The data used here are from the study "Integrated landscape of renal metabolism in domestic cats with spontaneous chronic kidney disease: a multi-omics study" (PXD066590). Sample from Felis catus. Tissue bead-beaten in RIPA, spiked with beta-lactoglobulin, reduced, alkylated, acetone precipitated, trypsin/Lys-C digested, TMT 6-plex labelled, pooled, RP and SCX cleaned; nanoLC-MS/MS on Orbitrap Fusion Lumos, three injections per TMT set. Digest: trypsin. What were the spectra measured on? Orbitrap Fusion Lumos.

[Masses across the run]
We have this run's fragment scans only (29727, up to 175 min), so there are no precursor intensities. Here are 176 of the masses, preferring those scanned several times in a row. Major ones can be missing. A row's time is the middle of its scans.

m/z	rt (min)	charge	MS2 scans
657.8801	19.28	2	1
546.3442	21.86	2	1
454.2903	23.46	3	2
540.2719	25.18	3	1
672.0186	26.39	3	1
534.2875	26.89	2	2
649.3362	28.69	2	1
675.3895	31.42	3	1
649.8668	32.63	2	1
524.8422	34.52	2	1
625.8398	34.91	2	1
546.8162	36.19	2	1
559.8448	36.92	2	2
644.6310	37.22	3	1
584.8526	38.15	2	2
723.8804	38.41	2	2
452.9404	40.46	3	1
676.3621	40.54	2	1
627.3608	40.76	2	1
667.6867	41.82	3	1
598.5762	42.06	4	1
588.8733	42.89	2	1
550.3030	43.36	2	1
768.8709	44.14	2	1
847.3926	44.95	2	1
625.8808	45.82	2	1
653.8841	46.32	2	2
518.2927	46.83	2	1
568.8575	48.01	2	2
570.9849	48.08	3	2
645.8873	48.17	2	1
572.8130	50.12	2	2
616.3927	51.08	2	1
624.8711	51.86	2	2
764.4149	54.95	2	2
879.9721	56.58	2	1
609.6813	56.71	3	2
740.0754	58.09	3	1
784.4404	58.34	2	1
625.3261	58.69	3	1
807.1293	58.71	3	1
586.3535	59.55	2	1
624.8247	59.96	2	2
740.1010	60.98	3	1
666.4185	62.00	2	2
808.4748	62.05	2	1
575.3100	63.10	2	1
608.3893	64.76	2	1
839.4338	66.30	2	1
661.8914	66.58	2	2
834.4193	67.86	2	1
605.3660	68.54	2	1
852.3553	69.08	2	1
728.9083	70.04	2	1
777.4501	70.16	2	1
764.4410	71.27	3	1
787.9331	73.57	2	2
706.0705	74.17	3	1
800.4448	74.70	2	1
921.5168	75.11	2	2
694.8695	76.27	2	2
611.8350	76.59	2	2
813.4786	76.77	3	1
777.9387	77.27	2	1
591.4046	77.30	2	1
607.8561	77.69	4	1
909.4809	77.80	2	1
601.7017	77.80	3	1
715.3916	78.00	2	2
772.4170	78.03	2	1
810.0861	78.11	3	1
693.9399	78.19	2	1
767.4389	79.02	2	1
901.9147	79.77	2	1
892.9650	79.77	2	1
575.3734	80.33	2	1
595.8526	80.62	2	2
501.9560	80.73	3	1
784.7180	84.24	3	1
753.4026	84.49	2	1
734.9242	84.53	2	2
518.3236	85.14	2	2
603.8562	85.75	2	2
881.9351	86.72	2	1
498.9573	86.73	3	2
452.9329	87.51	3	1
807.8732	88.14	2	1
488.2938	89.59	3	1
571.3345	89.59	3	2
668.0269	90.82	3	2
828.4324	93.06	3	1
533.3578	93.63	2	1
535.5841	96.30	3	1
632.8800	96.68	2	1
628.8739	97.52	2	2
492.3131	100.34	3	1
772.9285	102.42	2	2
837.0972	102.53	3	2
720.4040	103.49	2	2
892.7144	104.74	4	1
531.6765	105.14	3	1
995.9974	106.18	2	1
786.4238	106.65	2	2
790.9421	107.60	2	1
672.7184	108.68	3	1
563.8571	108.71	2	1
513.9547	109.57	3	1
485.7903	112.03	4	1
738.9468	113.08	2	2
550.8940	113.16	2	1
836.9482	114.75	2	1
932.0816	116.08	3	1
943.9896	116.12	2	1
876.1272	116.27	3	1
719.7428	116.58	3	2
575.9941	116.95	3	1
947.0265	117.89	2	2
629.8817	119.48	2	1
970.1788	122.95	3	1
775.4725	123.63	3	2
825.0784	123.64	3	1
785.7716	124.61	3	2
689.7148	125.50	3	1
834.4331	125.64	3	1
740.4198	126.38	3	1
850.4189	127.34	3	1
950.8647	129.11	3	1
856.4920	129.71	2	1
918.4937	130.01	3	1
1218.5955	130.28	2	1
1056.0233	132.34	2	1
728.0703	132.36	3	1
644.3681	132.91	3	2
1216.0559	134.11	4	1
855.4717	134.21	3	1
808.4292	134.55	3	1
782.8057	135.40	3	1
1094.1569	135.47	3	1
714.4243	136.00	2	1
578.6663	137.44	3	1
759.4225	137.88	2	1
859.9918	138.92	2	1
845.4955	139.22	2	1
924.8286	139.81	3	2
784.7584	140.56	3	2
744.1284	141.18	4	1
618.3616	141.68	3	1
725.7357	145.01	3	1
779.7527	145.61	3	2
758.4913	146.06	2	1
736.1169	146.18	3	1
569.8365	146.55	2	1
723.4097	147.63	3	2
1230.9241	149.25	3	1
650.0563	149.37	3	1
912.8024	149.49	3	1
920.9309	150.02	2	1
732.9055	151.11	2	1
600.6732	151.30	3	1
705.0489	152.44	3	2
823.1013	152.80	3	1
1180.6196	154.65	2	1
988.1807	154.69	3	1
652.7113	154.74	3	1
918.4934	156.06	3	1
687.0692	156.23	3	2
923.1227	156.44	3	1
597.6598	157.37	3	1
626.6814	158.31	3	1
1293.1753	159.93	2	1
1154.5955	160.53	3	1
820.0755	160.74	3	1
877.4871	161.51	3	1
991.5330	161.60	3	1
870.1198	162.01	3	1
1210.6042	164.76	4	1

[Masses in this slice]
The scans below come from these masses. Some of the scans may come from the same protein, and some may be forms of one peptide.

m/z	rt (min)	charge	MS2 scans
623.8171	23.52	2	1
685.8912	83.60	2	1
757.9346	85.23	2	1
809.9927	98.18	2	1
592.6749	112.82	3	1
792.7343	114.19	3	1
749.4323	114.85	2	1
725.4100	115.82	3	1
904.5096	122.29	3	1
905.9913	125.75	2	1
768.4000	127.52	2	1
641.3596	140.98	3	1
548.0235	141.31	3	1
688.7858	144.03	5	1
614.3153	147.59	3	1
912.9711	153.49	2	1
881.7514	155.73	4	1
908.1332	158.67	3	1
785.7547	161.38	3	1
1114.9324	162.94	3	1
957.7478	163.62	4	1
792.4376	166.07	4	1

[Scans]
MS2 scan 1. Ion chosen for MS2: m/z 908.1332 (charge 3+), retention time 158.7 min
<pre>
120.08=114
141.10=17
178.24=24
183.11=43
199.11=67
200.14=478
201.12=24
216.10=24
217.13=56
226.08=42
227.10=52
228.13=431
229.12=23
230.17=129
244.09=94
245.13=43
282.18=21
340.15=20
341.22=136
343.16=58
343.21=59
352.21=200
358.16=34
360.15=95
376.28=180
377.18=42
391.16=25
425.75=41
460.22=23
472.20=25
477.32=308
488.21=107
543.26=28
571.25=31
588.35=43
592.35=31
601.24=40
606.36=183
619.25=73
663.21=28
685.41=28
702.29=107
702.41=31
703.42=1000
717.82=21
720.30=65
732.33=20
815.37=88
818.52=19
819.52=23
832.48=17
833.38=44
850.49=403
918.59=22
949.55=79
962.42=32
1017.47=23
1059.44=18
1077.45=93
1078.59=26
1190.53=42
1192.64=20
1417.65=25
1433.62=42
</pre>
Suggested sequence: NIIPFDQMTIEDLNEVFPETK[+229.1629] (near certain)
Protein: ATP synthase peripheral stalk subunit d, mitochondrial (ATP5PD, A0ABI8AL43)
Ion assignments:
* 703.42 = y4
* 200.14 = a2
* 228.13 = b2
* 850.49 = y5
* 477.32 = y2
* 352.21 = y4 2+
* 606.36 = y3
* 376.28 = y1
* 341.22 = b3
* 230.17 = cleaved tag
* 120.08 = imm F
* 488.21 = int(PFDQ)
* 360.15 = int(PFD)
* 244.09 = int(DQ)
* 949.55 = y6
* 619.25 = int(PFDQM)
* 199.11 = int(PE-CO)
* 720.30 = int(PFDQMT)
* 343.21 = y4-H2O 2+
* 343.16 = int(DLN)
* 217.13 = int(PF-CO)
* 227.10 = int(PE)
* 245.13 = int(PF)
* 588.35 = y3-H2O
* 425.75 = y5 2+
* 358.16 = int(IED)
* 685.41 = y4-H2O
* 1078.59 = y7
* 391.16 = int(FDQ)
* 472.20 = int(EDLN)
* 216.10 = int(DQ-CO)
* 201.12 = int(DL-CO)
* 229.12 = int(DL)
* 340.15 = int(IED-H2O)
* 1192.64 = y8
* 832.48 = y5-H2O

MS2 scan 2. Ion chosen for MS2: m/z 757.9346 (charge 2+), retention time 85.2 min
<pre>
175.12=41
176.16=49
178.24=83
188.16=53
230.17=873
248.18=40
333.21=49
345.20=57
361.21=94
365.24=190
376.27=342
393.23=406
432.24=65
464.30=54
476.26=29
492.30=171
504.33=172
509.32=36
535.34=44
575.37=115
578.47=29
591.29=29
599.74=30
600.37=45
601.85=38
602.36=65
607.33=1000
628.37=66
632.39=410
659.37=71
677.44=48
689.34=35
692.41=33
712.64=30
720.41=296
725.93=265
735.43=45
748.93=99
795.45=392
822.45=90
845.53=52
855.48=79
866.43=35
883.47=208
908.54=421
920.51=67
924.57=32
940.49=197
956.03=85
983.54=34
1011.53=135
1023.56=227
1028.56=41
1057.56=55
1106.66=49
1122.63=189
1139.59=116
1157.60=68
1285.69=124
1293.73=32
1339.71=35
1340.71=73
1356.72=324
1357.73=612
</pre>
Suggested sequence: [+229.1629]-YVDLYGAQK[+229.1629] (near certain)
Protein: enoyl-CoA hydratase (HADHA, A0ABI7XMS2)
Ion assignments:
* 607.33 = b3
* 230.17 = cleaved tag
* 908.54 = y6
* 632.39 = y4
* 393.23 = b1
* 795.45 = y5
* 376.27 = y1
* 720.41 = b4
* 1023.56 = y7
* 883.47 = b5
* 940.49 = b6
* 365.24 = a1
* 1122.63 = y8
* 504.33 = y2
* 492.30 = b2
* 1011.53 = b7
* 1139.59 = b8
* 575.37 = y3
* 748.93 = precursor-H2O 2+
* 855.48 = a5
* 464.30 = a2
* 983.54 = a7
* 692.41 = a4

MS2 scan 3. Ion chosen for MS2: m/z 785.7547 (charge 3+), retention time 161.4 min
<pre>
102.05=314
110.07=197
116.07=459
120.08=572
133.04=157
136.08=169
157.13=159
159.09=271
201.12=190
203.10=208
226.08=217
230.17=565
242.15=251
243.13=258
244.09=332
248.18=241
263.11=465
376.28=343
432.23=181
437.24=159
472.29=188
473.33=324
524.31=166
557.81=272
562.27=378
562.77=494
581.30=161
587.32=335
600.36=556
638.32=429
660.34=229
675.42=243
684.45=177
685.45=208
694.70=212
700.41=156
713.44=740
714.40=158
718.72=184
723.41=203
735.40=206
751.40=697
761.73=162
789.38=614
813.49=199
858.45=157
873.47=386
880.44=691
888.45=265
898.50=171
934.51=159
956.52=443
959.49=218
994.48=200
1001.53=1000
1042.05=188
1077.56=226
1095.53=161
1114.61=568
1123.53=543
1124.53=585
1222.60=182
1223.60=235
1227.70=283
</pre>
Suggested sequence: [+229.1629]-LQELC[+57.0215]QILGQGSGVLQGAASP (very likely)
Protein: ATP binding cassette subfamily D member 1 (ABCD1, A0ABI7VXG5)
Ion assignments:
* 1001.53 = b6
* 713.44 = b4
* 1114.61 = b7
* 230.17 = cleaved tag
* 600.36 = b3
* 116.07 = y1
* 873.47 = b5
* 102.05 = imm E
* 1227.70 = b8
* 203.10 = y2
* 133.04 = imm C(cam)

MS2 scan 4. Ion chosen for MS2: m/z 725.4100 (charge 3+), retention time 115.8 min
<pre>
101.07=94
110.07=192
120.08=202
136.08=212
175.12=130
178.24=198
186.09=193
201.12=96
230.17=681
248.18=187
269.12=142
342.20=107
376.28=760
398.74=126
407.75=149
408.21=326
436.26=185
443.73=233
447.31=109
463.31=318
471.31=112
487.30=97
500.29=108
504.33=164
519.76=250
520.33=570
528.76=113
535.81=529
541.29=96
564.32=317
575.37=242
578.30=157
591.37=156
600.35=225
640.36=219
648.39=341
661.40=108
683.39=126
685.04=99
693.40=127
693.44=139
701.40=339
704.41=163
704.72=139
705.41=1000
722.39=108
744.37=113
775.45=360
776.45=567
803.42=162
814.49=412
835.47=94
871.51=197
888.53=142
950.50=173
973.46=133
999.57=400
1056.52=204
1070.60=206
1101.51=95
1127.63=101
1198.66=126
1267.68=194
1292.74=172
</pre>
Suggested sequence: [+229.1629]-LQETLGQAGASLAGGAGSK[+229.1629] (near certain)
Protein: Protein tyrosine phosphatase non-receptor type 23 (PTPN23, A0ABI8AR12)
Ion assignments:
* 705.41 = y6
* 376.28 = y1
* 230.17 = cleaved tag
* 520.33 = y3
* 776.45 = y7
* 814.49 = b5
* 999.57 = b7
* 648.39 = y5
* 701.40 = b4
* 463.31 = y2
* 600.35 = b3
* 1070.60 = b8
* 871.51 = b6
* 1267.68 = b11-H2O
* 186.09 = int(GQ)
* 591.37 = y4
* 683.39 = b4-H2O
* 1198.66 = b10
* 471.31 = b2
* 1127.63 = b9
* 201.12 = int(SL)
* 101.07 = imm Q

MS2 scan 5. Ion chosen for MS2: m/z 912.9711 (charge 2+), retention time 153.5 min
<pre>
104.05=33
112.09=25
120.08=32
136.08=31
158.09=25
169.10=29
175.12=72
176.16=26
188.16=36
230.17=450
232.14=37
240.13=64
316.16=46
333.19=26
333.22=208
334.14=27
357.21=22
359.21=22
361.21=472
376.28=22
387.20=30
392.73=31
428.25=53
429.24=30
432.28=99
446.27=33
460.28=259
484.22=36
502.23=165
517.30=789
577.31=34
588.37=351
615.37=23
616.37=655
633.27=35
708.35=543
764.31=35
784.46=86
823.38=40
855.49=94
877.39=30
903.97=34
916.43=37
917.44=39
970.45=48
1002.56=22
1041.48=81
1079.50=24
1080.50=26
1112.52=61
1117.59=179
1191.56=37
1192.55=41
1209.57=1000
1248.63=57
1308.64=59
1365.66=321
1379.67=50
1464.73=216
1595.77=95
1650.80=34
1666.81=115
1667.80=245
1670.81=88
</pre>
Suggested sequence: [+229.1629]-MVGVPAAFDMMLTGR (near certain)
Protein: enoyl-CoA hydratase (HADHA, A0ABI7XMS2)
Ion assignments:
* 1209.57 = y11
* 517.30 = b3
* 616.37 = b4
* 708.35 = y6
* 361.21 = b1
* 230.17 = cleaved tag
* 588.37 = a4
* 1365.66 = y13
* 460.28 = b2
* 1464.73 = y14
* 333.22 = a1
* 1117.59 = b9
* 502.23 = int(PAAFD)
* 432.28 = a2
* 855.49 = b7
* 784.46 = b6
* 1041.48 = y9
* 175.12 = y1
* 240.13 = int(PAA)
* 1112.52 = y10
* 1308.64 = y12
* 1248.63 = b10
* 1379.67 = b11
* 970.45 = y8
* 316.16 = y3-NH3
* 1192.55 = y11-NH3
* 823.38 = y7
* 1191.56 = y11-H2O
* 232.14 = y2
* 633.27 = int(PAAFDM)
* 903.97 = precursor-H2O 2+
* 577.31 = y5
* 446.27 = y4
* 104.05 = imm M
* 120.08 = imm F
* 429.24 = y4-NH3
* 387.20 = int(PAAF)
* 169.10 = int(PA)
* 334.14 = int(AFD)
* 333.19 = y3
* 158.09 = y1-NH3
* 112.09 = imm R-NH3
* 1002.56 = b8

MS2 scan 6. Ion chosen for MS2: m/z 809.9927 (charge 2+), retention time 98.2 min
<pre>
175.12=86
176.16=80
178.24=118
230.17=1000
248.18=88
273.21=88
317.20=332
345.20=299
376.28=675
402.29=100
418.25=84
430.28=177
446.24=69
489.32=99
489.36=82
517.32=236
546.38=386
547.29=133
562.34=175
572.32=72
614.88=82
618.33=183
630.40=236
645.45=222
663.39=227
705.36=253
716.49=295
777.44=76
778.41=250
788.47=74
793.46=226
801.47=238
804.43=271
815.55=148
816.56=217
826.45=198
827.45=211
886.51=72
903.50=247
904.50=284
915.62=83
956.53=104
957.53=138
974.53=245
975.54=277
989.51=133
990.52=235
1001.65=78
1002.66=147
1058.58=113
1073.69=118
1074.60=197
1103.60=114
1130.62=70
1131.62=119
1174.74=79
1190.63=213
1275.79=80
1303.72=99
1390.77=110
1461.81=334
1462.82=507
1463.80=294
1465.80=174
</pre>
Suggested sequence: [+229.1629]-DTTASVVAVGLK[+229.1629] (near certain)
Protein: enoyl-CoA hydratase (HADHA, A0ABI7XMS2)
Ion assignments:
* 230.17 = cleaved tag
* 376.28 = y1
* 546.38 = y3
* 317.20 = a1
* 345.20 = b1
* 716.49 = y5
* 904.50 = b7 isotope
* 975.54 = b8 isotope
* 804.43 = b6
* 705.36 = b5
* 903.50 = b7
* 974.53 = b8
* 645.45 = y4
* 618.33 = b4
* 815.55 = y6
* 547.29 = b3
* 956.53 = b8-H2O
* 418.25 = a2
* 489.36 = y2
* 1001.65 = y8
* 1130.62 = b10
* 446.24 = b2
Apparently also in the isolation window: [+229.1629]-SISLYYTGEK[+229.1629], 2+, precursor 809.96. Ions: b2 430.28, b3 517.32, y3 562.34, b4 630.40, y4 663.39, b5 793.46, y5 826.45, y6 989.51

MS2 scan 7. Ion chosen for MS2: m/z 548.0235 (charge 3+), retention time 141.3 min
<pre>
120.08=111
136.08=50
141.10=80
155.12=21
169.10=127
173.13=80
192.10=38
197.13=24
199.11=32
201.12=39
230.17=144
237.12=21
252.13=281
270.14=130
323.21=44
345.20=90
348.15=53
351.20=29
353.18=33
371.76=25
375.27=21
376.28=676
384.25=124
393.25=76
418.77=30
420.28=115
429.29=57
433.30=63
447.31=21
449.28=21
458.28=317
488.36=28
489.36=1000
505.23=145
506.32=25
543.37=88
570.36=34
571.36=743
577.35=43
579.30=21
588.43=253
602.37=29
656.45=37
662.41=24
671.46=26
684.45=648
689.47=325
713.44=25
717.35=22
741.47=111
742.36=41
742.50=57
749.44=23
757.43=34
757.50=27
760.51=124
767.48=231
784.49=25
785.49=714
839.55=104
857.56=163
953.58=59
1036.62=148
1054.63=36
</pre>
Suggested sequence: [+229.1629]-DLIITPATVLK[+229.1629] (near certain)
Protein: Branched-chain-amino-acid aminotransferase (BCAT1, A0ABI7XPE7)
Ion assignments:
* 489.36 = y2
* 571.36 = b3
* 785.49 = b5
* 376.28 = y1
* 684.45 = b4
* 689.47 = y4
* 458.28 = b2
* 252.13 = int(TPA-H2O)
* 588.43 = y3
* 767.48 = b5-H2O
* 857.56 = y6
* 1036.62 = b8-H2O
* 230.17 = cleaved tag
* 270.14 = int(TPA)
* 169.10 = int(PA)
* 760.51 = y5
* 420.28 = y6-H2O 2+
* 839.55 = y6-H2O
* 345.20 = b1
* 543.37 = a3
* 141.10 = int(PA-CO)
* 173.13 = int(TV-CO)
* 953.58 = b7
* 429.29 = y6 2+
* 742.50 = y5-H2O
* 201.12 = int(TV)
* 656.45 = a4
* 1054.63 = b8
* 199.11 = int(TP)
* 757.50 = a5
* 671.46 = y4-H2O
* 371.76 = y5-H2O 2+

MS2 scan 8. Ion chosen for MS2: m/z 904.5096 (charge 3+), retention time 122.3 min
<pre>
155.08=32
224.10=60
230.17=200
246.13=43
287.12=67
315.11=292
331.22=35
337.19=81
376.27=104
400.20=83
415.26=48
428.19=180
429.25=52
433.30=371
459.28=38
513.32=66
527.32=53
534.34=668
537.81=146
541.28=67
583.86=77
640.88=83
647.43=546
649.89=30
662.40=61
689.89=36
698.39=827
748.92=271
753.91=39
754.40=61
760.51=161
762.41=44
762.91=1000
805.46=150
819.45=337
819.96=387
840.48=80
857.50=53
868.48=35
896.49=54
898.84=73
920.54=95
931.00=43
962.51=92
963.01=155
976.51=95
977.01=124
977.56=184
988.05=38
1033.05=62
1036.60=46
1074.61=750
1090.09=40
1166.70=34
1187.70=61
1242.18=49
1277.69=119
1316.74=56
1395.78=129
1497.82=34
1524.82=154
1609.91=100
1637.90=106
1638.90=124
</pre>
Suggested sequence: [+229.1629]-TQLREPVLNDELPGC[+57.0215]IITGK[+229.1629] (near certain)
Protein: Dimethylaniline monooxygenase [N-oxide-forming] (FMO1, A0ABI7WAA9)
Ion assignments:
* 762.91 = b11 2+
* 698.39 = b10 2+
* 1074.61 = y8
* 534.34 = y3
* 647.43 = y4
* 819.96 = b12 2+ isotope
* 433.30 = y2
* 819.45 = b12 2+
* 315.11 = int(PGC[+57.0215])
* 230.17 = cleaved tag
* 977.56 = y7
* 428.19 = int(LPGC[+57.0215])
* 760.51 = y5
* 1524.82 = b11
* 537.81 = y8 2+
* 1395.78 = b10
* 977.01 = b15 2+ isotope
* 1638.90 = b12 isotope
* 1637.90 = b12
* 376.27 = y1
* 1609.91 = a12
* 920.54 = y6
* 976.51 = b15 2+
* 640.88 = b9 2+
* 840.48 = b5-NH3
* 583.86 = b8 2+
* 898.84 = precursor-NH3 3+
* 541.28 = int(PGC[+57.0215]II)
* 1033.05 = b16 2+
* 1187.70 = y9
* 754.40 = b11-NH3 2+
* 1316.74 = y10
* 896.49 = b14 2+
* 527.32 = b7 2+
* 857.50 = b5
* 429.25 = b5 2+
* 1036.60 = b7-NH3
* 753.91 = b11-H2O 2+
* 459.28 = b2
* 689.89 = b10-NH3 2+
* 331.22 = b1
* 1166.70 = b8
* 155.08 = int(PG)

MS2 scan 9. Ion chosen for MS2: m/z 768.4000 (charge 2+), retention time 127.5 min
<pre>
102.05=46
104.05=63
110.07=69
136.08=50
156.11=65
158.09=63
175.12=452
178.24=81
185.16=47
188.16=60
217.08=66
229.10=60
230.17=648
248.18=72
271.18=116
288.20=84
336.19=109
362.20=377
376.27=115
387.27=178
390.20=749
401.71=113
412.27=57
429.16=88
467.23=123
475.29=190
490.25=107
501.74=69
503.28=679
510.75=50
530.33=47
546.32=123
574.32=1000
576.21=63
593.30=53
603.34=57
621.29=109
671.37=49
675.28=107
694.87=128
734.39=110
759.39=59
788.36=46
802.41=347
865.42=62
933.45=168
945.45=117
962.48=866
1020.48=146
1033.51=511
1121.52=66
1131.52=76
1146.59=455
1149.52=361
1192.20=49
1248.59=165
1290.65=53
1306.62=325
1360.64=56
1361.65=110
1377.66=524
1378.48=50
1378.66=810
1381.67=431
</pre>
Suggested sequence: [+229.1629]-C[+57.0215]LAPMMSEVLR (near certain)
Protein: enoyl-CoA hydratase (HADHA, A0ABI7XMS2)
Ion assignments:
* 574.32 = b3
* 962.48 = y8
* 390.20 = b1
* 503.28 = b2
* 230.17 = cleaved tag
* 1033.51 = y9
* 1146.59 = y10
* 175.12 = y1
* 362.20 = a1
* 1149.52 = b8
* 802.41 = b5
* 475.29 = a2
* 387.27 = y3
* 933.45 = b6
* 1248.59 = b9
* 1020.48 = b7
* 546.32 = a3
* 945.45 = y8-NH3
* 271.18 = y2-NH3
* 734.39 = y6
* 675.28 = int(PMMSEV)
* 288.20 = y2
* 1131.52 = b8-H2O
* 217.08 = int(SE)
* 1121.52 = a8
* 104.05 = imm M
* 576.21 = int(PMMSE)
* 158.09 = y1-NH3
* 865.42 = y7
* 229.10 = int(PM)
* 759.39 = precursor-H2O 2+
* 603.34 = y5
* 671.37 = b4
* 102.05 = imm E

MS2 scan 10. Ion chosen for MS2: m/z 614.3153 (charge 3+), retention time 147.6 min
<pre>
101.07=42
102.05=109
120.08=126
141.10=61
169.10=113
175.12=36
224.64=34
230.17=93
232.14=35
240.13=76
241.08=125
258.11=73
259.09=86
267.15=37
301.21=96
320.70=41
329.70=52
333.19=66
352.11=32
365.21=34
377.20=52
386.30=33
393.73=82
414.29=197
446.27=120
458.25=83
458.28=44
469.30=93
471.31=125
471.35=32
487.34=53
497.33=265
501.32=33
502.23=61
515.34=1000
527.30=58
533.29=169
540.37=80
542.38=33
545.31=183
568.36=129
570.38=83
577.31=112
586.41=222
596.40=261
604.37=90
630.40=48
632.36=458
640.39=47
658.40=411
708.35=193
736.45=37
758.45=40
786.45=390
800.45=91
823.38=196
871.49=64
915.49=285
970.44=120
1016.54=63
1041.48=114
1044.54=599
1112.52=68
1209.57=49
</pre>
Compared with scan 5, the neutral mass is about 16.00 Da heavier. Shared peaks include that scan's y4, y5, y6, y7, y8, y9, y10 and y11. Moved by the same mass: that scan's b1 to 377.20, b3 to 533.29, b4 to 632.36, b6 to 800.45, b7 to 871.49.
Suggested sequence: [+229.1629]-M[+15.9949]VGVPAAFDMMLTGR (near certain)
Protein: enoyl-CoA hydratase (HADHA, A0ABI7XMS2)
Ion assignments:
* 632.36 = b4
* 823.38 = y7
* 708.35 = y6
* 533.29 = b3
* 568.36 = b4-CH4SO
* 120.08 = imm F
* 446.27 = y4
* 970.44 = y8
* 1041.48 = y9
* 577.31 = y5
* 469.30 = b3-CH4SO
* 230.17 = cleaved tag
* 800.45 = b6
* 604.37 = a4
* 240.13 = int(PAA)
* 1112.52 = y10
* 333.19 = y3
* 871.49 = b7
* 502.23 = int(PAAFD)
* 377.20 = b1
* 1209.57 = y11
* 736.45 = b6-CH4SO
* 175.12 = y1
* 232.14 = y2

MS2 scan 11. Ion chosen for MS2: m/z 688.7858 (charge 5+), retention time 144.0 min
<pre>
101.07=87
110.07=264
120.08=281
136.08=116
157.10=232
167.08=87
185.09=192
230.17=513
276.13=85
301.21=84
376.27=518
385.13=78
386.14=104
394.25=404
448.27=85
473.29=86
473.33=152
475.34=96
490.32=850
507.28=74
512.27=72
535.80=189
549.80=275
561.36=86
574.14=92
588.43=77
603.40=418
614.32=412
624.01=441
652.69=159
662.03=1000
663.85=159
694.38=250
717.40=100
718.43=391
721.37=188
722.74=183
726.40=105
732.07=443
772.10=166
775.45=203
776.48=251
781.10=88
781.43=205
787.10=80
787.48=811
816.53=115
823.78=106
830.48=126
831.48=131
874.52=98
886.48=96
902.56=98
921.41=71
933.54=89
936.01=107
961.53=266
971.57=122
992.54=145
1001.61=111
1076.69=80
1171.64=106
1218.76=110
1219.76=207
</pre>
Suggested sequence: [+229.1629]-FIIDGWHEVDAK[+229.1629]NPLFQPSPSLNK[+229.1629] (near certain)
Protein: 3-hydroxyacyl-CoA dehydrogenase (HADH, A0ABI7YC58)
Ion assignments:
* 662.03 = b13 3+
* 490.32 = b2
* 787.48 = y5
* 376.27 = y1
* 230.17 = cleaved tag
* 732.07 = b15 3+
* 624.01 = b12 3+
* 603.40 = b3
* 614.32 = b8 2+
* 394.25 = y5 2+
* 718.43 = b4
* 120.08 = imm F
* 549.80 = b7 2+
* 961.53 = b6
* 110.07 = imm H
* 694.38 = b14 3+
* 157.10 = int(PS-CO)
* 781.43 = b16 3+ isotope
* 775.45 = b5
* 185.09 = int(PS)
* 721.37 = b10 2+
* 663.85 = b9 2+
* 992.54 = b13 2+
* 971.57 = y7
* 823.78 = b17 3+
* 874.52 = y6
* 933.54 = a6
* 781.10 = b16 3+
* 101.07 = imm Q
* 167.08 = int(PS-H2O)
* 473.29 = y2-NH3
* 276.13 = int(FQ)

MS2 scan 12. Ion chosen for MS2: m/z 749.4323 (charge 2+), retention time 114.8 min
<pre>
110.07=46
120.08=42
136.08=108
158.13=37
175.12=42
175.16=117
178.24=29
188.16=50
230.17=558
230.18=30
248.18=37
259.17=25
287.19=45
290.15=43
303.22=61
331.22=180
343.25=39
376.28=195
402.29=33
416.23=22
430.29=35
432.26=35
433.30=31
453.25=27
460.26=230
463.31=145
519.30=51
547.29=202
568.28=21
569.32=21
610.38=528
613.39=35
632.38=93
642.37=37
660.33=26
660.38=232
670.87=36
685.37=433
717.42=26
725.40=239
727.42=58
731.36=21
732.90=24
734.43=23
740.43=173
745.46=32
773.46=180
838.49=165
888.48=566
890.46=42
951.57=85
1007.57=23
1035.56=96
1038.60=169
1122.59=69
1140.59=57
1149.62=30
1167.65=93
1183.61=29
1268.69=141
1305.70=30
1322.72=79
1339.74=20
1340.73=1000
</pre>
Suggested sequence: [+229.1629]-TESLIDFSK[+229.1629] (near certain)
Protein: 3-hydroxyacyl-CoA dehydrogenase (HADH, A0ABI7YC58)
Ion assignments:
* 888.48 = b6
* 230.17 = cleaved tag
* 610.38 = y3
* 725.40 = y4
* 660.38 = b4
* 460.26 = b2
* 547.29 = b3
* 376.28 = y1
* 331.22 = b1
* 773.46 = b5
* 740.43 = precursor-H2O 2+
* 1038.60 = y7
* 838.49 = y5
* 463.31 = y2
* 1035.56 = b7
* 1167.65 = y8
* 632.38 = a4
* 951.57 = y6
* 1122.59 = b8
* 303.22 = a1
* 519.30 = a3
* 120.08 = imm F
* 642.37 = b4-H2O
* 432.26 = a2
* 745.46 = a5
* 1149.62 = y8-H2O
* 1007.57 = a7

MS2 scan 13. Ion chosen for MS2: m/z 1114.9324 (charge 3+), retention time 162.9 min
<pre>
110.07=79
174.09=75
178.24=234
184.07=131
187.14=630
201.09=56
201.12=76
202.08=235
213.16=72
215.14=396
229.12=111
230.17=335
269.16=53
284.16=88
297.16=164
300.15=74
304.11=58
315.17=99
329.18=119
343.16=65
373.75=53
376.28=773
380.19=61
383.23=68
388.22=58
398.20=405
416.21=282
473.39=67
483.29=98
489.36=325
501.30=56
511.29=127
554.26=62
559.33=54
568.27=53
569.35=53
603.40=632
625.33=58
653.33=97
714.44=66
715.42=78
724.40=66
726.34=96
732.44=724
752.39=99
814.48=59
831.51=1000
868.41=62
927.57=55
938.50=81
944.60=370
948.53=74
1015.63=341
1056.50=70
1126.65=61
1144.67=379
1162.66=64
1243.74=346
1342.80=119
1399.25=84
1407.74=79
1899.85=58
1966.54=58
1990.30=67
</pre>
Suggested sequence: TLNSISTSTDAASVVHSTDLVVEAIVENLK[+229.1629] (near certain)
Protein: 3-hydroxyacyl-CoA dehydrogenase (HADH, A0ABI7YC58)
Ion assignments:
* 831.51 = y5
* 376.28 = y1
* 732.44 = y4
* 603.40 = y3
* 187.14 = a2
* 398.20 = b4-H2O
* 215.14 = b2
* 1144.67 = y8
* 944.60 = y6
* 1243.74 = y9
* 1015.63 = y7
* 230.17 = cleaved tag
* 489.36 = y2
* 416.21 = b4
* 202.08 = int(NS)
* 297.16 = int(LNS-H2O)
* 184.07 = int(NS-H2O)
* 511.29 = b5-H2O
* 329.18 = b3
* 229.12 = int(DL)
* 315.17 = int(LNS)
* 1407.74 = y25 2+
* 110.07 = imm H
* 715.42 = y4-NH3
* 201.12 = int(SI)
* 174.09 = int(NS-CO)
* 300.15 = int(VEA)
* 948.53 = y15 2+
* 213.16 = int(LV)
* 714.44 = y4-H2O
* 343.16 = int(VEN)
* 814.48 = y5-NH3
* 388.22 = a4
* 304.11 = int(STD)
* 201.09 = int(EA)
* 927.57 = y6-NH3

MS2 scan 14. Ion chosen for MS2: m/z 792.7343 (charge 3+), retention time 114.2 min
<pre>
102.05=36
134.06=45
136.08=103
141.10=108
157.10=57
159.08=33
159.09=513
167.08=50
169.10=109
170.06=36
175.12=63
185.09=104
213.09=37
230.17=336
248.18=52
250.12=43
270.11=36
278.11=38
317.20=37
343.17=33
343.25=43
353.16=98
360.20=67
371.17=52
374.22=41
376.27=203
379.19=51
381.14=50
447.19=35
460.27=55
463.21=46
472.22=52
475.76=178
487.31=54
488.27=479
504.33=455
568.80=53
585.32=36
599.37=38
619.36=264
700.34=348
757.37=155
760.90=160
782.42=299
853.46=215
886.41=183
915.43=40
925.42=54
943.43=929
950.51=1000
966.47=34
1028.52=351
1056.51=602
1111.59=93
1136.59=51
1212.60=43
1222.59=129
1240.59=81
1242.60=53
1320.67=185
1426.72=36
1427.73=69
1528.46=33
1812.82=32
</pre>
Suggested sequence: no confident match

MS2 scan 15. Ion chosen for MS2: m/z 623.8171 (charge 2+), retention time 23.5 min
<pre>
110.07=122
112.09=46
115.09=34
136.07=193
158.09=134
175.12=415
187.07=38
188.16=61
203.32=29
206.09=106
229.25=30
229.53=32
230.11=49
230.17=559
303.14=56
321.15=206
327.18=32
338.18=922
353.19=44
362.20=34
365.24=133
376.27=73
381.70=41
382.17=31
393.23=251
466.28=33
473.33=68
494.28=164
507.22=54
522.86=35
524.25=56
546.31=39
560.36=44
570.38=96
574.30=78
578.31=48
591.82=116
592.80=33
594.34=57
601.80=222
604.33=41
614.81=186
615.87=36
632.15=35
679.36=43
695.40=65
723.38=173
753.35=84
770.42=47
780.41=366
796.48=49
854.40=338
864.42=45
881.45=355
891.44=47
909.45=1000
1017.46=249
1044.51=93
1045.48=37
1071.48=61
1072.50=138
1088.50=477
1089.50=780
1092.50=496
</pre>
Suggested sequence: [+229.1629]-YTQTGEYR (near certain)
Protein: CD44 antigen (CD44, A0ABI7YNP0)
Ion assignments:
* 909.45 = b6
* 338.18 = y2
* 230.17 = cleaved tag
* 175.12 = y1
* 780.41 = b5
* 881.45 = a6
* 854.40 = y7
* 393.23 = b1
* 321.15 = y2-NH3
* 136.07 = imm Y
* 614.81 = precursor-H2O 2+
* 723.38 = b4
* 494.28 = b2
* 158.09 = y1-NH3
* 365.24 = a1
* 753.35 = y6
* 594.34 = a3
* 524.25 = y4
* 507.22 = y4-NH3
* 230.11 = int(TQ)
* 891.44 = b6-H2O
* 112.09 = imm R-NH3
* 604.33 = b3-H2O
* 187.07 = int(GE)
* 466.28 = a2

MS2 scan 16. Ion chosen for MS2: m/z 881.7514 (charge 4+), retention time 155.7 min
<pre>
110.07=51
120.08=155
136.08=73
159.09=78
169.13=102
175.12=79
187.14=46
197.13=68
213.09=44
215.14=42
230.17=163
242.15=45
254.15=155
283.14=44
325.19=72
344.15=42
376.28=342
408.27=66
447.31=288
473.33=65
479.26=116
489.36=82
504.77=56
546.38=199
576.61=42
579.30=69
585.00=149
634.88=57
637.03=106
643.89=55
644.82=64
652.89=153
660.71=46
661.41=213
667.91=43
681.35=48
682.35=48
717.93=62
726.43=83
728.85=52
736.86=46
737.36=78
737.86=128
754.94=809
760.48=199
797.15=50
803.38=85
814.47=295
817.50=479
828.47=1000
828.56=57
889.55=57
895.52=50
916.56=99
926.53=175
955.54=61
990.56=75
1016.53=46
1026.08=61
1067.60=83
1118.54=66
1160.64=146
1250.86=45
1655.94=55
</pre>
Suggested sequence: [+229.1629]-K[+229.1629]LDSLTTSFGFPVGAATLVDEVGVDVAK[+229.1629] (near certain)
Protein: enoyl-CoA hydratase (HADHA, A0ABI7XMS2)
Ion assignments:
* 828.47 = b11 2+
* 754.94 = b10 2+
* 817.50 = y6
* 376.28 = y1
* 447.31 = y2
* 661.41 = y4
* 546.38 = y3
* 760.48 = y5
* 926.53 = b13 2+
* 230.17 = cleaved tag
* 254.15 = int(PVG)
* 120.08 = imm F
* 652.89 = b8 2+
* 1160.64 = y9
* 169.13 = int(PV-CO)
* 916.56 = y7
* 1067.60 = b17-H2O 2+
* 726.43 = b9 2+
* 990.56 = b15 2+
* 325.19 = int(PVGA)
* 197.13 = int(PV)
* 408.27 = b3 2+
* 1026.08 = b16 2+
* 1655.94 = b11
* 643.89 = b8-H2O 2+
* 187.14 = int(LT-CO)
* 215.14 = int(LT)
* 344.15 = int(VDE)

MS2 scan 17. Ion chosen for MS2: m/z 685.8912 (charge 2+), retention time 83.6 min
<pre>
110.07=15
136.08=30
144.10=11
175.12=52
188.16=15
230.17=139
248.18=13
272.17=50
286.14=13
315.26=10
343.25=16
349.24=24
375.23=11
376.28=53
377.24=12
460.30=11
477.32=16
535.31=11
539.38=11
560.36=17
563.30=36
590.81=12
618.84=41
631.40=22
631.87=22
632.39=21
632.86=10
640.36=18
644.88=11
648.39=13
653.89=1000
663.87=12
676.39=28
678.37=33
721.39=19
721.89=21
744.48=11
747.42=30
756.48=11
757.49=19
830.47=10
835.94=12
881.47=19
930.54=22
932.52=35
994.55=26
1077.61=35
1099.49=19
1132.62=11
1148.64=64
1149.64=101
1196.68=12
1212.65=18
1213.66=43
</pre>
Suggested sequence: [+229.1629]-FGELAM[+15.9949]TK[+229.1629] (very likely)
Protein: enoyl-CoA hydratase (HADHA, A0ABI7XMS2)
Ion assignments:
* 653.89 = precursor-CH4SO 2+
* 230.17 = cleaved tag
* 376.28 = y1
* 563.30 = b3
* 678.37 = y4-NH3
* 747.42 = b5
* 676.39 = b4
* 994.55 = y7
* 349.24 = a1
* 631.40 = y4-CH4SO
* 930.54 = y7-CH4SO
* 560.36 = y3-CH4SO
* 477.32 = y2
* 648.39 = a4
* 377.24 = b1
* 535.31 = a3
* 744.48 = y5-CH4SO
* 460.30 = y2-NH3
* 830.47 = b6-CH4SO

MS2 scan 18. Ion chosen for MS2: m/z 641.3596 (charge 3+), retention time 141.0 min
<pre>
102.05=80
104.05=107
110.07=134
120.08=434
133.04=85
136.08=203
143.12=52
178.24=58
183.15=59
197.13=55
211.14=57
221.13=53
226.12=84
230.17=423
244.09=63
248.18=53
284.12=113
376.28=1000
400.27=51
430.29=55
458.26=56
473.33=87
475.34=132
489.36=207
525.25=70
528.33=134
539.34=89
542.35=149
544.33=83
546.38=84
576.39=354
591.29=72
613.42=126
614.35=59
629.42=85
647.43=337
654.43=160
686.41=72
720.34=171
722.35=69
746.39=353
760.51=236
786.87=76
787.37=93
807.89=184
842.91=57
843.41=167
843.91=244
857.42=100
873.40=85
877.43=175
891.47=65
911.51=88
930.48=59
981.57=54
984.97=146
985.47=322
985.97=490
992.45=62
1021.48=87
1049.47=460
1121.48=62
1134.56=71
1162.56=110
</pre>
Suggested sequence: [+229.1629]-SLNSDMDGILASLK[+229.1629] (near certain)
Protein: enoyl-CoA hydratase (HADHA, A0ABI7XMS2)
Ion assignments:
* 376.28 = y1
* 1049.47 = b8
* 230.17 = cleaved tag
* 576.39 = y3
* 746.39 = b5
* 647.43 = y4
* 760.51 = y5
* 489.36 = y2
* 877.43 = b6
* 1162.56 = b9
* 104.05 = imm M
* 1021.48 = a8
* 629.42 = y4-H2O
* 544.33 = b3
* 992.45 = b7
* 430.29 = b2

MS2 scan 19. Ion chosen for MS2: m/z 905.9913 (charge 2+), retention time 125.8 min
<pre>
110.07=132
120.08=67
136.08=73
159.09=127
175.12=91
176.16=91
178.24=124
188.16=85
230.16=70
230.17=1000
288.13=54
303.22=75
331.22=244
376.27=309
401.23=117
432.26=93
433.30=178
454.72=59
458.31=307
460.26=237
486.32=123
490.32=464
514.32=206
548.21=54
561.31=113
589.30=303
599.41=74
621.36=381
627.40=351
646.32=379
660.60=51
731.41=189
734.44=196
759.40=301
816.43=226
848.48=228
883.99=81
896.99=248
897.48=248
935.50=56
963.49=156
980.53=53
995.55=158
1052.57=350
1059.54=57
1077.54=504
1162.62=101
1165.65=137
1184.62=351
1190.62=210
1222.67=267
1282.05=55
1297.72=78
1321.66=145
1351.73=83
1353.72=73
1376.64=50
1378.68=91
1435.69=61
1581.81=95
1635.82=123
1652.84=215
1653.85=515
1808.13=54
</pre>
Suggested sequence: [+229.1629]-TEEGLGFNIMGGK[+229.1629] (near certain)
Protein: Lin-7 homolog C, crumbs cell polarity complex component (A0ABI7XY23)
Ion assignments:
* 230.17 = cleaved tag
* 1077.54 = b8
* 490.32 = y3
* 621.36 = y4
* 646.32 = b4
* 1052.57 = y8
* 376.27 = y1
* 589.30 = b3
* 759.40 = b5
* 1222.67 = y10
* 897.48 = precursor-NH3 2+
* 896.99 = precursor-H2O 2+
* 331.22 = b1
* 460.26 = b2
* 848.48 = y6
* 816.43 = b6
* 1190.62 = b9
* 734.44 = y5
* 731.41 = a5
* 433.30 = y2
* 995.55 = y7
* 963.49 = b7
* 1321.66 = b10
* 1165.65 = y9
* 561.31 = a3
* 432.26 = a2
* 1378.68 = b11
* 1351.73 = y11
* 303.22 = a1
* 120.08 = imm F
* 1435.69 = b12
* 935.50 = a7

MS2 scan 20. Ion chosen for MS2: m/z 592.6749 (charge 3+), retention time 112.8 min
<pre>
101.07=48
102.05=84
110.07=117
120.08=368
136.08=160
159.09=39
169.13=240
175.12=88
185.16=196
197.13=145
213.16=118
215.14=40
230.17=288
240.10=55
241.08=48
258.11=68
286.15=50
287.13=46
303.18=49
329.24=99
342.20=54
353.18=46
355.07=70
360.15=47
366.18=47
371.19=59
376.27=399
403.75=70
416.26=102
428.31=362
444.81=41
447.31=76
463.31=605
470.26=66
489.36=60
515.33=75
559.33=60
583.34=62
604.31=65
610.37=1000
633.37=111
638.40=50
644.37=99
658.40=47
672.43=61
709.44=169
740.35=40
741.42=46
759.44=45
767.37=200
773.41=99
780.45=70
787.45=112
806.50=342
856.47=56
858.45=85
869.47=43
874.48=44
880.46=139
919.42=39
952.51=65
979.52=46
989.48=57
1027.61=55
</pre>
Suggested sequence: VLEQLTGQTPVFSK[+229.1629] (near certain)
Protein: Elongin-A (ELOA, A0ABI8AMP1)
Ion assignments:
* 610.37 = y3
* 463.31 = y2
* 376.27 = y1
* 120.08 = imm F
* 806.50 = y5
* 230.17 = cleaved tag
* 169.13 = int(PV-CO)
* 185.16 = a2
* 709.44 = y4
* 197.13 = int(PV)
* 213.16 = b2
* 102.05 = imm E
* 403.75 = y5 2+
* 258.11 = int(EQ)
* 470.26 = b4
* 952.51 = b9-H2O
* 583.34 = b5
* 371.19 = int(LEQ)
* 240.10 = int(EQ-H2O)
* 342.20 = b3
* 101.07 = imm Q
* 353.18 = int(LEQ-H2O)
* 287.13 = int(TGQ)
* 869.47 = b8
* 215.14 = int(LT)

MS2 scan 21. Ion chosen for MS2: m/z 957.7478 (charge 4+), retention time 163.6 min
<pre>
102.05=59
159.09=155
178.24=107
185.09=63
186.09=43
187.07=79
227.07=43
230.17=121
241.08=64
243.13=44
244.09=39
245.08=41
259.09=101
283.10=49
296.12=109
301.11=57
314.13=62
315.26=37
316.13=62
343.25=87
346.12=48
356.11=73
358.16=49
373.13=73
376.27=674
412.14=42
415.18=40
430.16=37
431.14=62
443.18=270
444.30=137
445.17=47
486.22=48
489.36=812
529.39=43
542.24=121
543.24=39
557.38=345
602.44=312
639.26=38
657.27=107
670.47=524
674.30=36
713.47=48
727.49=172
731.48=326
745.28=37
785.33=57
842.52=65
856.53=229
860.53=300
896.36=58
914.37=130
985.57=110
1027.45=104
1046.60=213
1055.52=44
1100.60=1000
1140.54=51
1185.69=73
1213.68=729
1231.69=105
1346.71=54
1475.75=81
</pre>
Suggested sequence: [+229.1629]-LTIIGEEDLPSEEVDQELIEDGQWEEILK[+229.1629] (near certain)
Protein: 3'(2'),5'-bisphosphate nucleotidase 1 (BPNT1, A0ABI7W311)
Ion assignments:
* 1100.60 = b8
* 489.36 = y2
* 1213.68 = b9
* 376.27 = y1
* 670.47 = b4
* 557.38 = b3
* 731.48 = y4
* 602.44 = y3
* 860.53 = y5
* 443.18 = int(PSEE)
* 856.53 = b6
* 1046.60 = y6
* 727.49 = b5
* 159.09 = imm W
* 444.30 = b2
* 230.17 = cleaved tag
* 542.24 = int(PSEEV)
* 985.57 = b7
* 296.12 = int(PSE-H2O)
* 657.27 = int(PSEEVD)
* 1231.69 = y8
* 259.09 = int(EE)
* 343.25 = b1
* 1475.75 = y10
* 187.07 = int(GE)
* 373.13 = int(DQE)
* 1185.69 = a9
* 842.52 = y5-H2O
* 241.08 = int(EE-H2O)
* 185.09 = int(PS)
* 316.13 = int(WE)
* 431.14 = int(GEED)
* 314.13 = int(PSE)
* 102.05 = imm E
* 301.11 = int(DGQ)
* 1346.71 = y9
* 358.16 = int(EDL)
* 713.47 = y4-H2O
* 486.22 = int(DQEL)
* 346.12 = int(SEE)
* 445.17 = int(WEE)
* 243.13 = int(EL)
* 227.07 = int(ED-H2O)
* 529.39 = a3
* 186.09 = int(GQ)
* 245.08 = int(ED)
* 415.18 = int(IEDG)
* 244.09 = int(DQ)
* 430.16 = int(EDGQ)
* 315.26 = a1

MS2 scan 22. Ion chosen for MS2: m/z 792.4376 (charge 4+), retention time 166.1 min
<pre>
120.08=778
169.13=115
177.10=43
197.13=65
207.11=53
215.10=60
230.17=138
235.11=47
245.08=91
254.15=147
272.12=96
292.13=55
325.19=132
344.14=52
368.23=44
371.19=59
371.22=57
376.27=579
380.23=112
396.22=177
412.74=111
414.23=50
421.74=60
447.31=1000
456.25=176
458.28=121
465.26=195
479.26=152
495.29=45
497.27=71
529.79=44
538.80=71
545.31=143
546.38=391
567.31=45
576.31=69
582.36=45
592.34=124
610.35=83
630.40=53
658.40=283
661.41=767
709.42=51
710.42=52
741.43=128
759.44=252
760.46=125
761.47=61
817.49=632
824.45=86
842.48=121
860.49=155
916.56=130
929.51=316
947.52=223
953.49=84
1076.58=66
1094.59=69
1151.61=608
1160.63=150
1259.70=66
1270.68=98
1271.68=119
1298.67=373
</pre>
Compared with scan 16, this peptide measures about 357.26 Da lighter. Recurring here: that scan's y1, y2, y3, y4, y6, y7 and y9. Moved by the same mass: scan 16's b11 to 1298.67 (b10 here).
Suggested sequence: [+229.1629]-LDSLTTSFGFPVGAATLVDEVGVDVAK[+229.1629] (near certain)
Protein: enoyl-CoA hydratase (HADHA, A0ABI7XMS2)
Ion assignments:
* 447.31 = y2
* 120.08 = imm F
* 661.41 = y4
* 817.49 = y6
* 1151.61 = b9
* 376.27 = y1
* 546.38 = y3
* 1298.67 = b10
* 929.51 = b7-H2O
* 658.40 = b4
* 759.44 = b5
* 947.52 = b7
* 396.22 = int(PVGAA)
* 860.49 = b6
* 1160.63 = y9
* 254.15 = int(PVG)
* 545.31 = b3
* 230.17 = cleaved tag
* 325.19 = int(PVGA)
* 916.56 = y7
* 741.43 = b5-H2O
* 842.48 = b6-H2O
* 458.28 = b2
* 1271.68 = a10 isotope
* 169.13 = int(PV-CO)
* 1270.68 = a10
* 272.12 = int(GVD)
* 245.08 = int(DE)
* 497.27 = int(PVGAAT)
* 1094.59 = b8
* 1259.70 = y10
* 1076.58 = b8-H2O
* 197.13 = int(PV)
* 215.10 = int(VD)
* 371.19 = int(VGVD)
* 292.13 = int(SFG)
* 207.11 = int(SF-CO)
* 630.40 = a4
* 344.14 = int(VDE)
* 235.11 = int(SF)

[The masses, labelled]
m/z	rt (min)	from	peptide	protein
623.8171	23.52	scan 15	[+229.1629]-YTQTGEYR	CD44
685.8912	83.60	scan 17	[+229.1629]-FGELAM[+15.9949]TK[+229.1629]	HADHA
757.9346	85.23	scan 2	[+229.1629]-YVDLYGAQK[+229.1629]	HADHA
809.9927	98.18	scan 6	[+229.1629]-DTTASVVAVGLK[+229.1629]	HADHA
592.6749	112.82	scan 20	VLEQLTGQTPVFSK[+229.1629]	ELOA
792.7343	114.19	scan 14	no label	-
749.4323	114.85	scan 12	[+229.1629]-TESLIDFSK[+229.1629]	HADH
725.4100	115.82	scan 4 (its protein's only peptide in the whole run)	[+229.1629]-LQETLGQAGASLAGGAGSK[+229.1629]	PTPN23 (rests on one peptide)
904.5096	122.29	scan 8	[+229.1629]-TQLREPVLNDELPGC[+57.0215]IITGK[+229.1629]	FMO1
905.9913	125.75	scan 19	[+229.1629]-TEEGLGFNIMGGK[+229.1629]	Lin-7 homolog C, crumbs cell polarity complex component (A0ABI7XY23)
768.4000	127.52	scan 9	[+229.1629]-C[+57.0215]LAPMMSEVLR	HADHA
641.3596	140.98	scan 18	[+229.1629]-SLNSDMDGILASLK[+229.1629]	HADHA
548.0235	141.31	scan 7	[+229.1629]-DLIITPATVLK[+229.1629]	BCAT1
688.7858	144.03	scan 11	[+229.1629]-FIIDGWHEVDAK[+229.1629]NPLFQPSPSLNK[+229.1629]	HADH
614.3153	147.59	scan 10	[+229.1629]-M[+15.9949]VGVPAAFDMMLTGR	HADHA
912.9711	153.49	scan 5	[+229.1629]-MVGVPAAFDMMLTGR	HADHA
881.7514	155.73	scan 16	[+229.1629]-K[+229.1629]LDSLTTSFGFPVGAATLVDEVGVDVAK[+229.1629]	HADHA
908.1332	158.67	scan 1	NIIPFDQMTIEDLNEVFPETK[+229.1629]	ATP5PD
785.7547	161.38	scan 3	[+229.1629]-LQELC[+57.0215]QILGQGSGVLQGAASP	ABCD1
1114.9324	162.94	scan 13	TLNSISTSTDAASVVHSTDLVVEAIVENLK[+229.1629]	HADH
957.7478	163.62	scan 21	[+229.1629]-LTIIGEEDLPSEEVDQELIEDGQWEEILK[+229.1629]	BPNT1
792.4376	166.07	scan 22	[+229.1629]-LDSLTTSFGFPVGAATLVDEVGVDVAK[+229.1629]	HADHA

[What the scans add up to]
- Scans 2, 5, 6, 9, 10, 16, 17, 18 and 22: 8 peptides of enoyl-CoA hydratase (HADHA, A0ABI7XMS2). These scans cover residues 191-205, 327-334, 520-531, 550-560, 570-597, 647-660 and 748-756 of its 791 residues.
- Scans 11, 12 and 13: 3 peptides of 3-hydroxyacyl-CoA dehydrogenase (HADH, A0ABI7YC58). These scans cover residues 96-125, 194-202 and 272-295 of its 314 residues.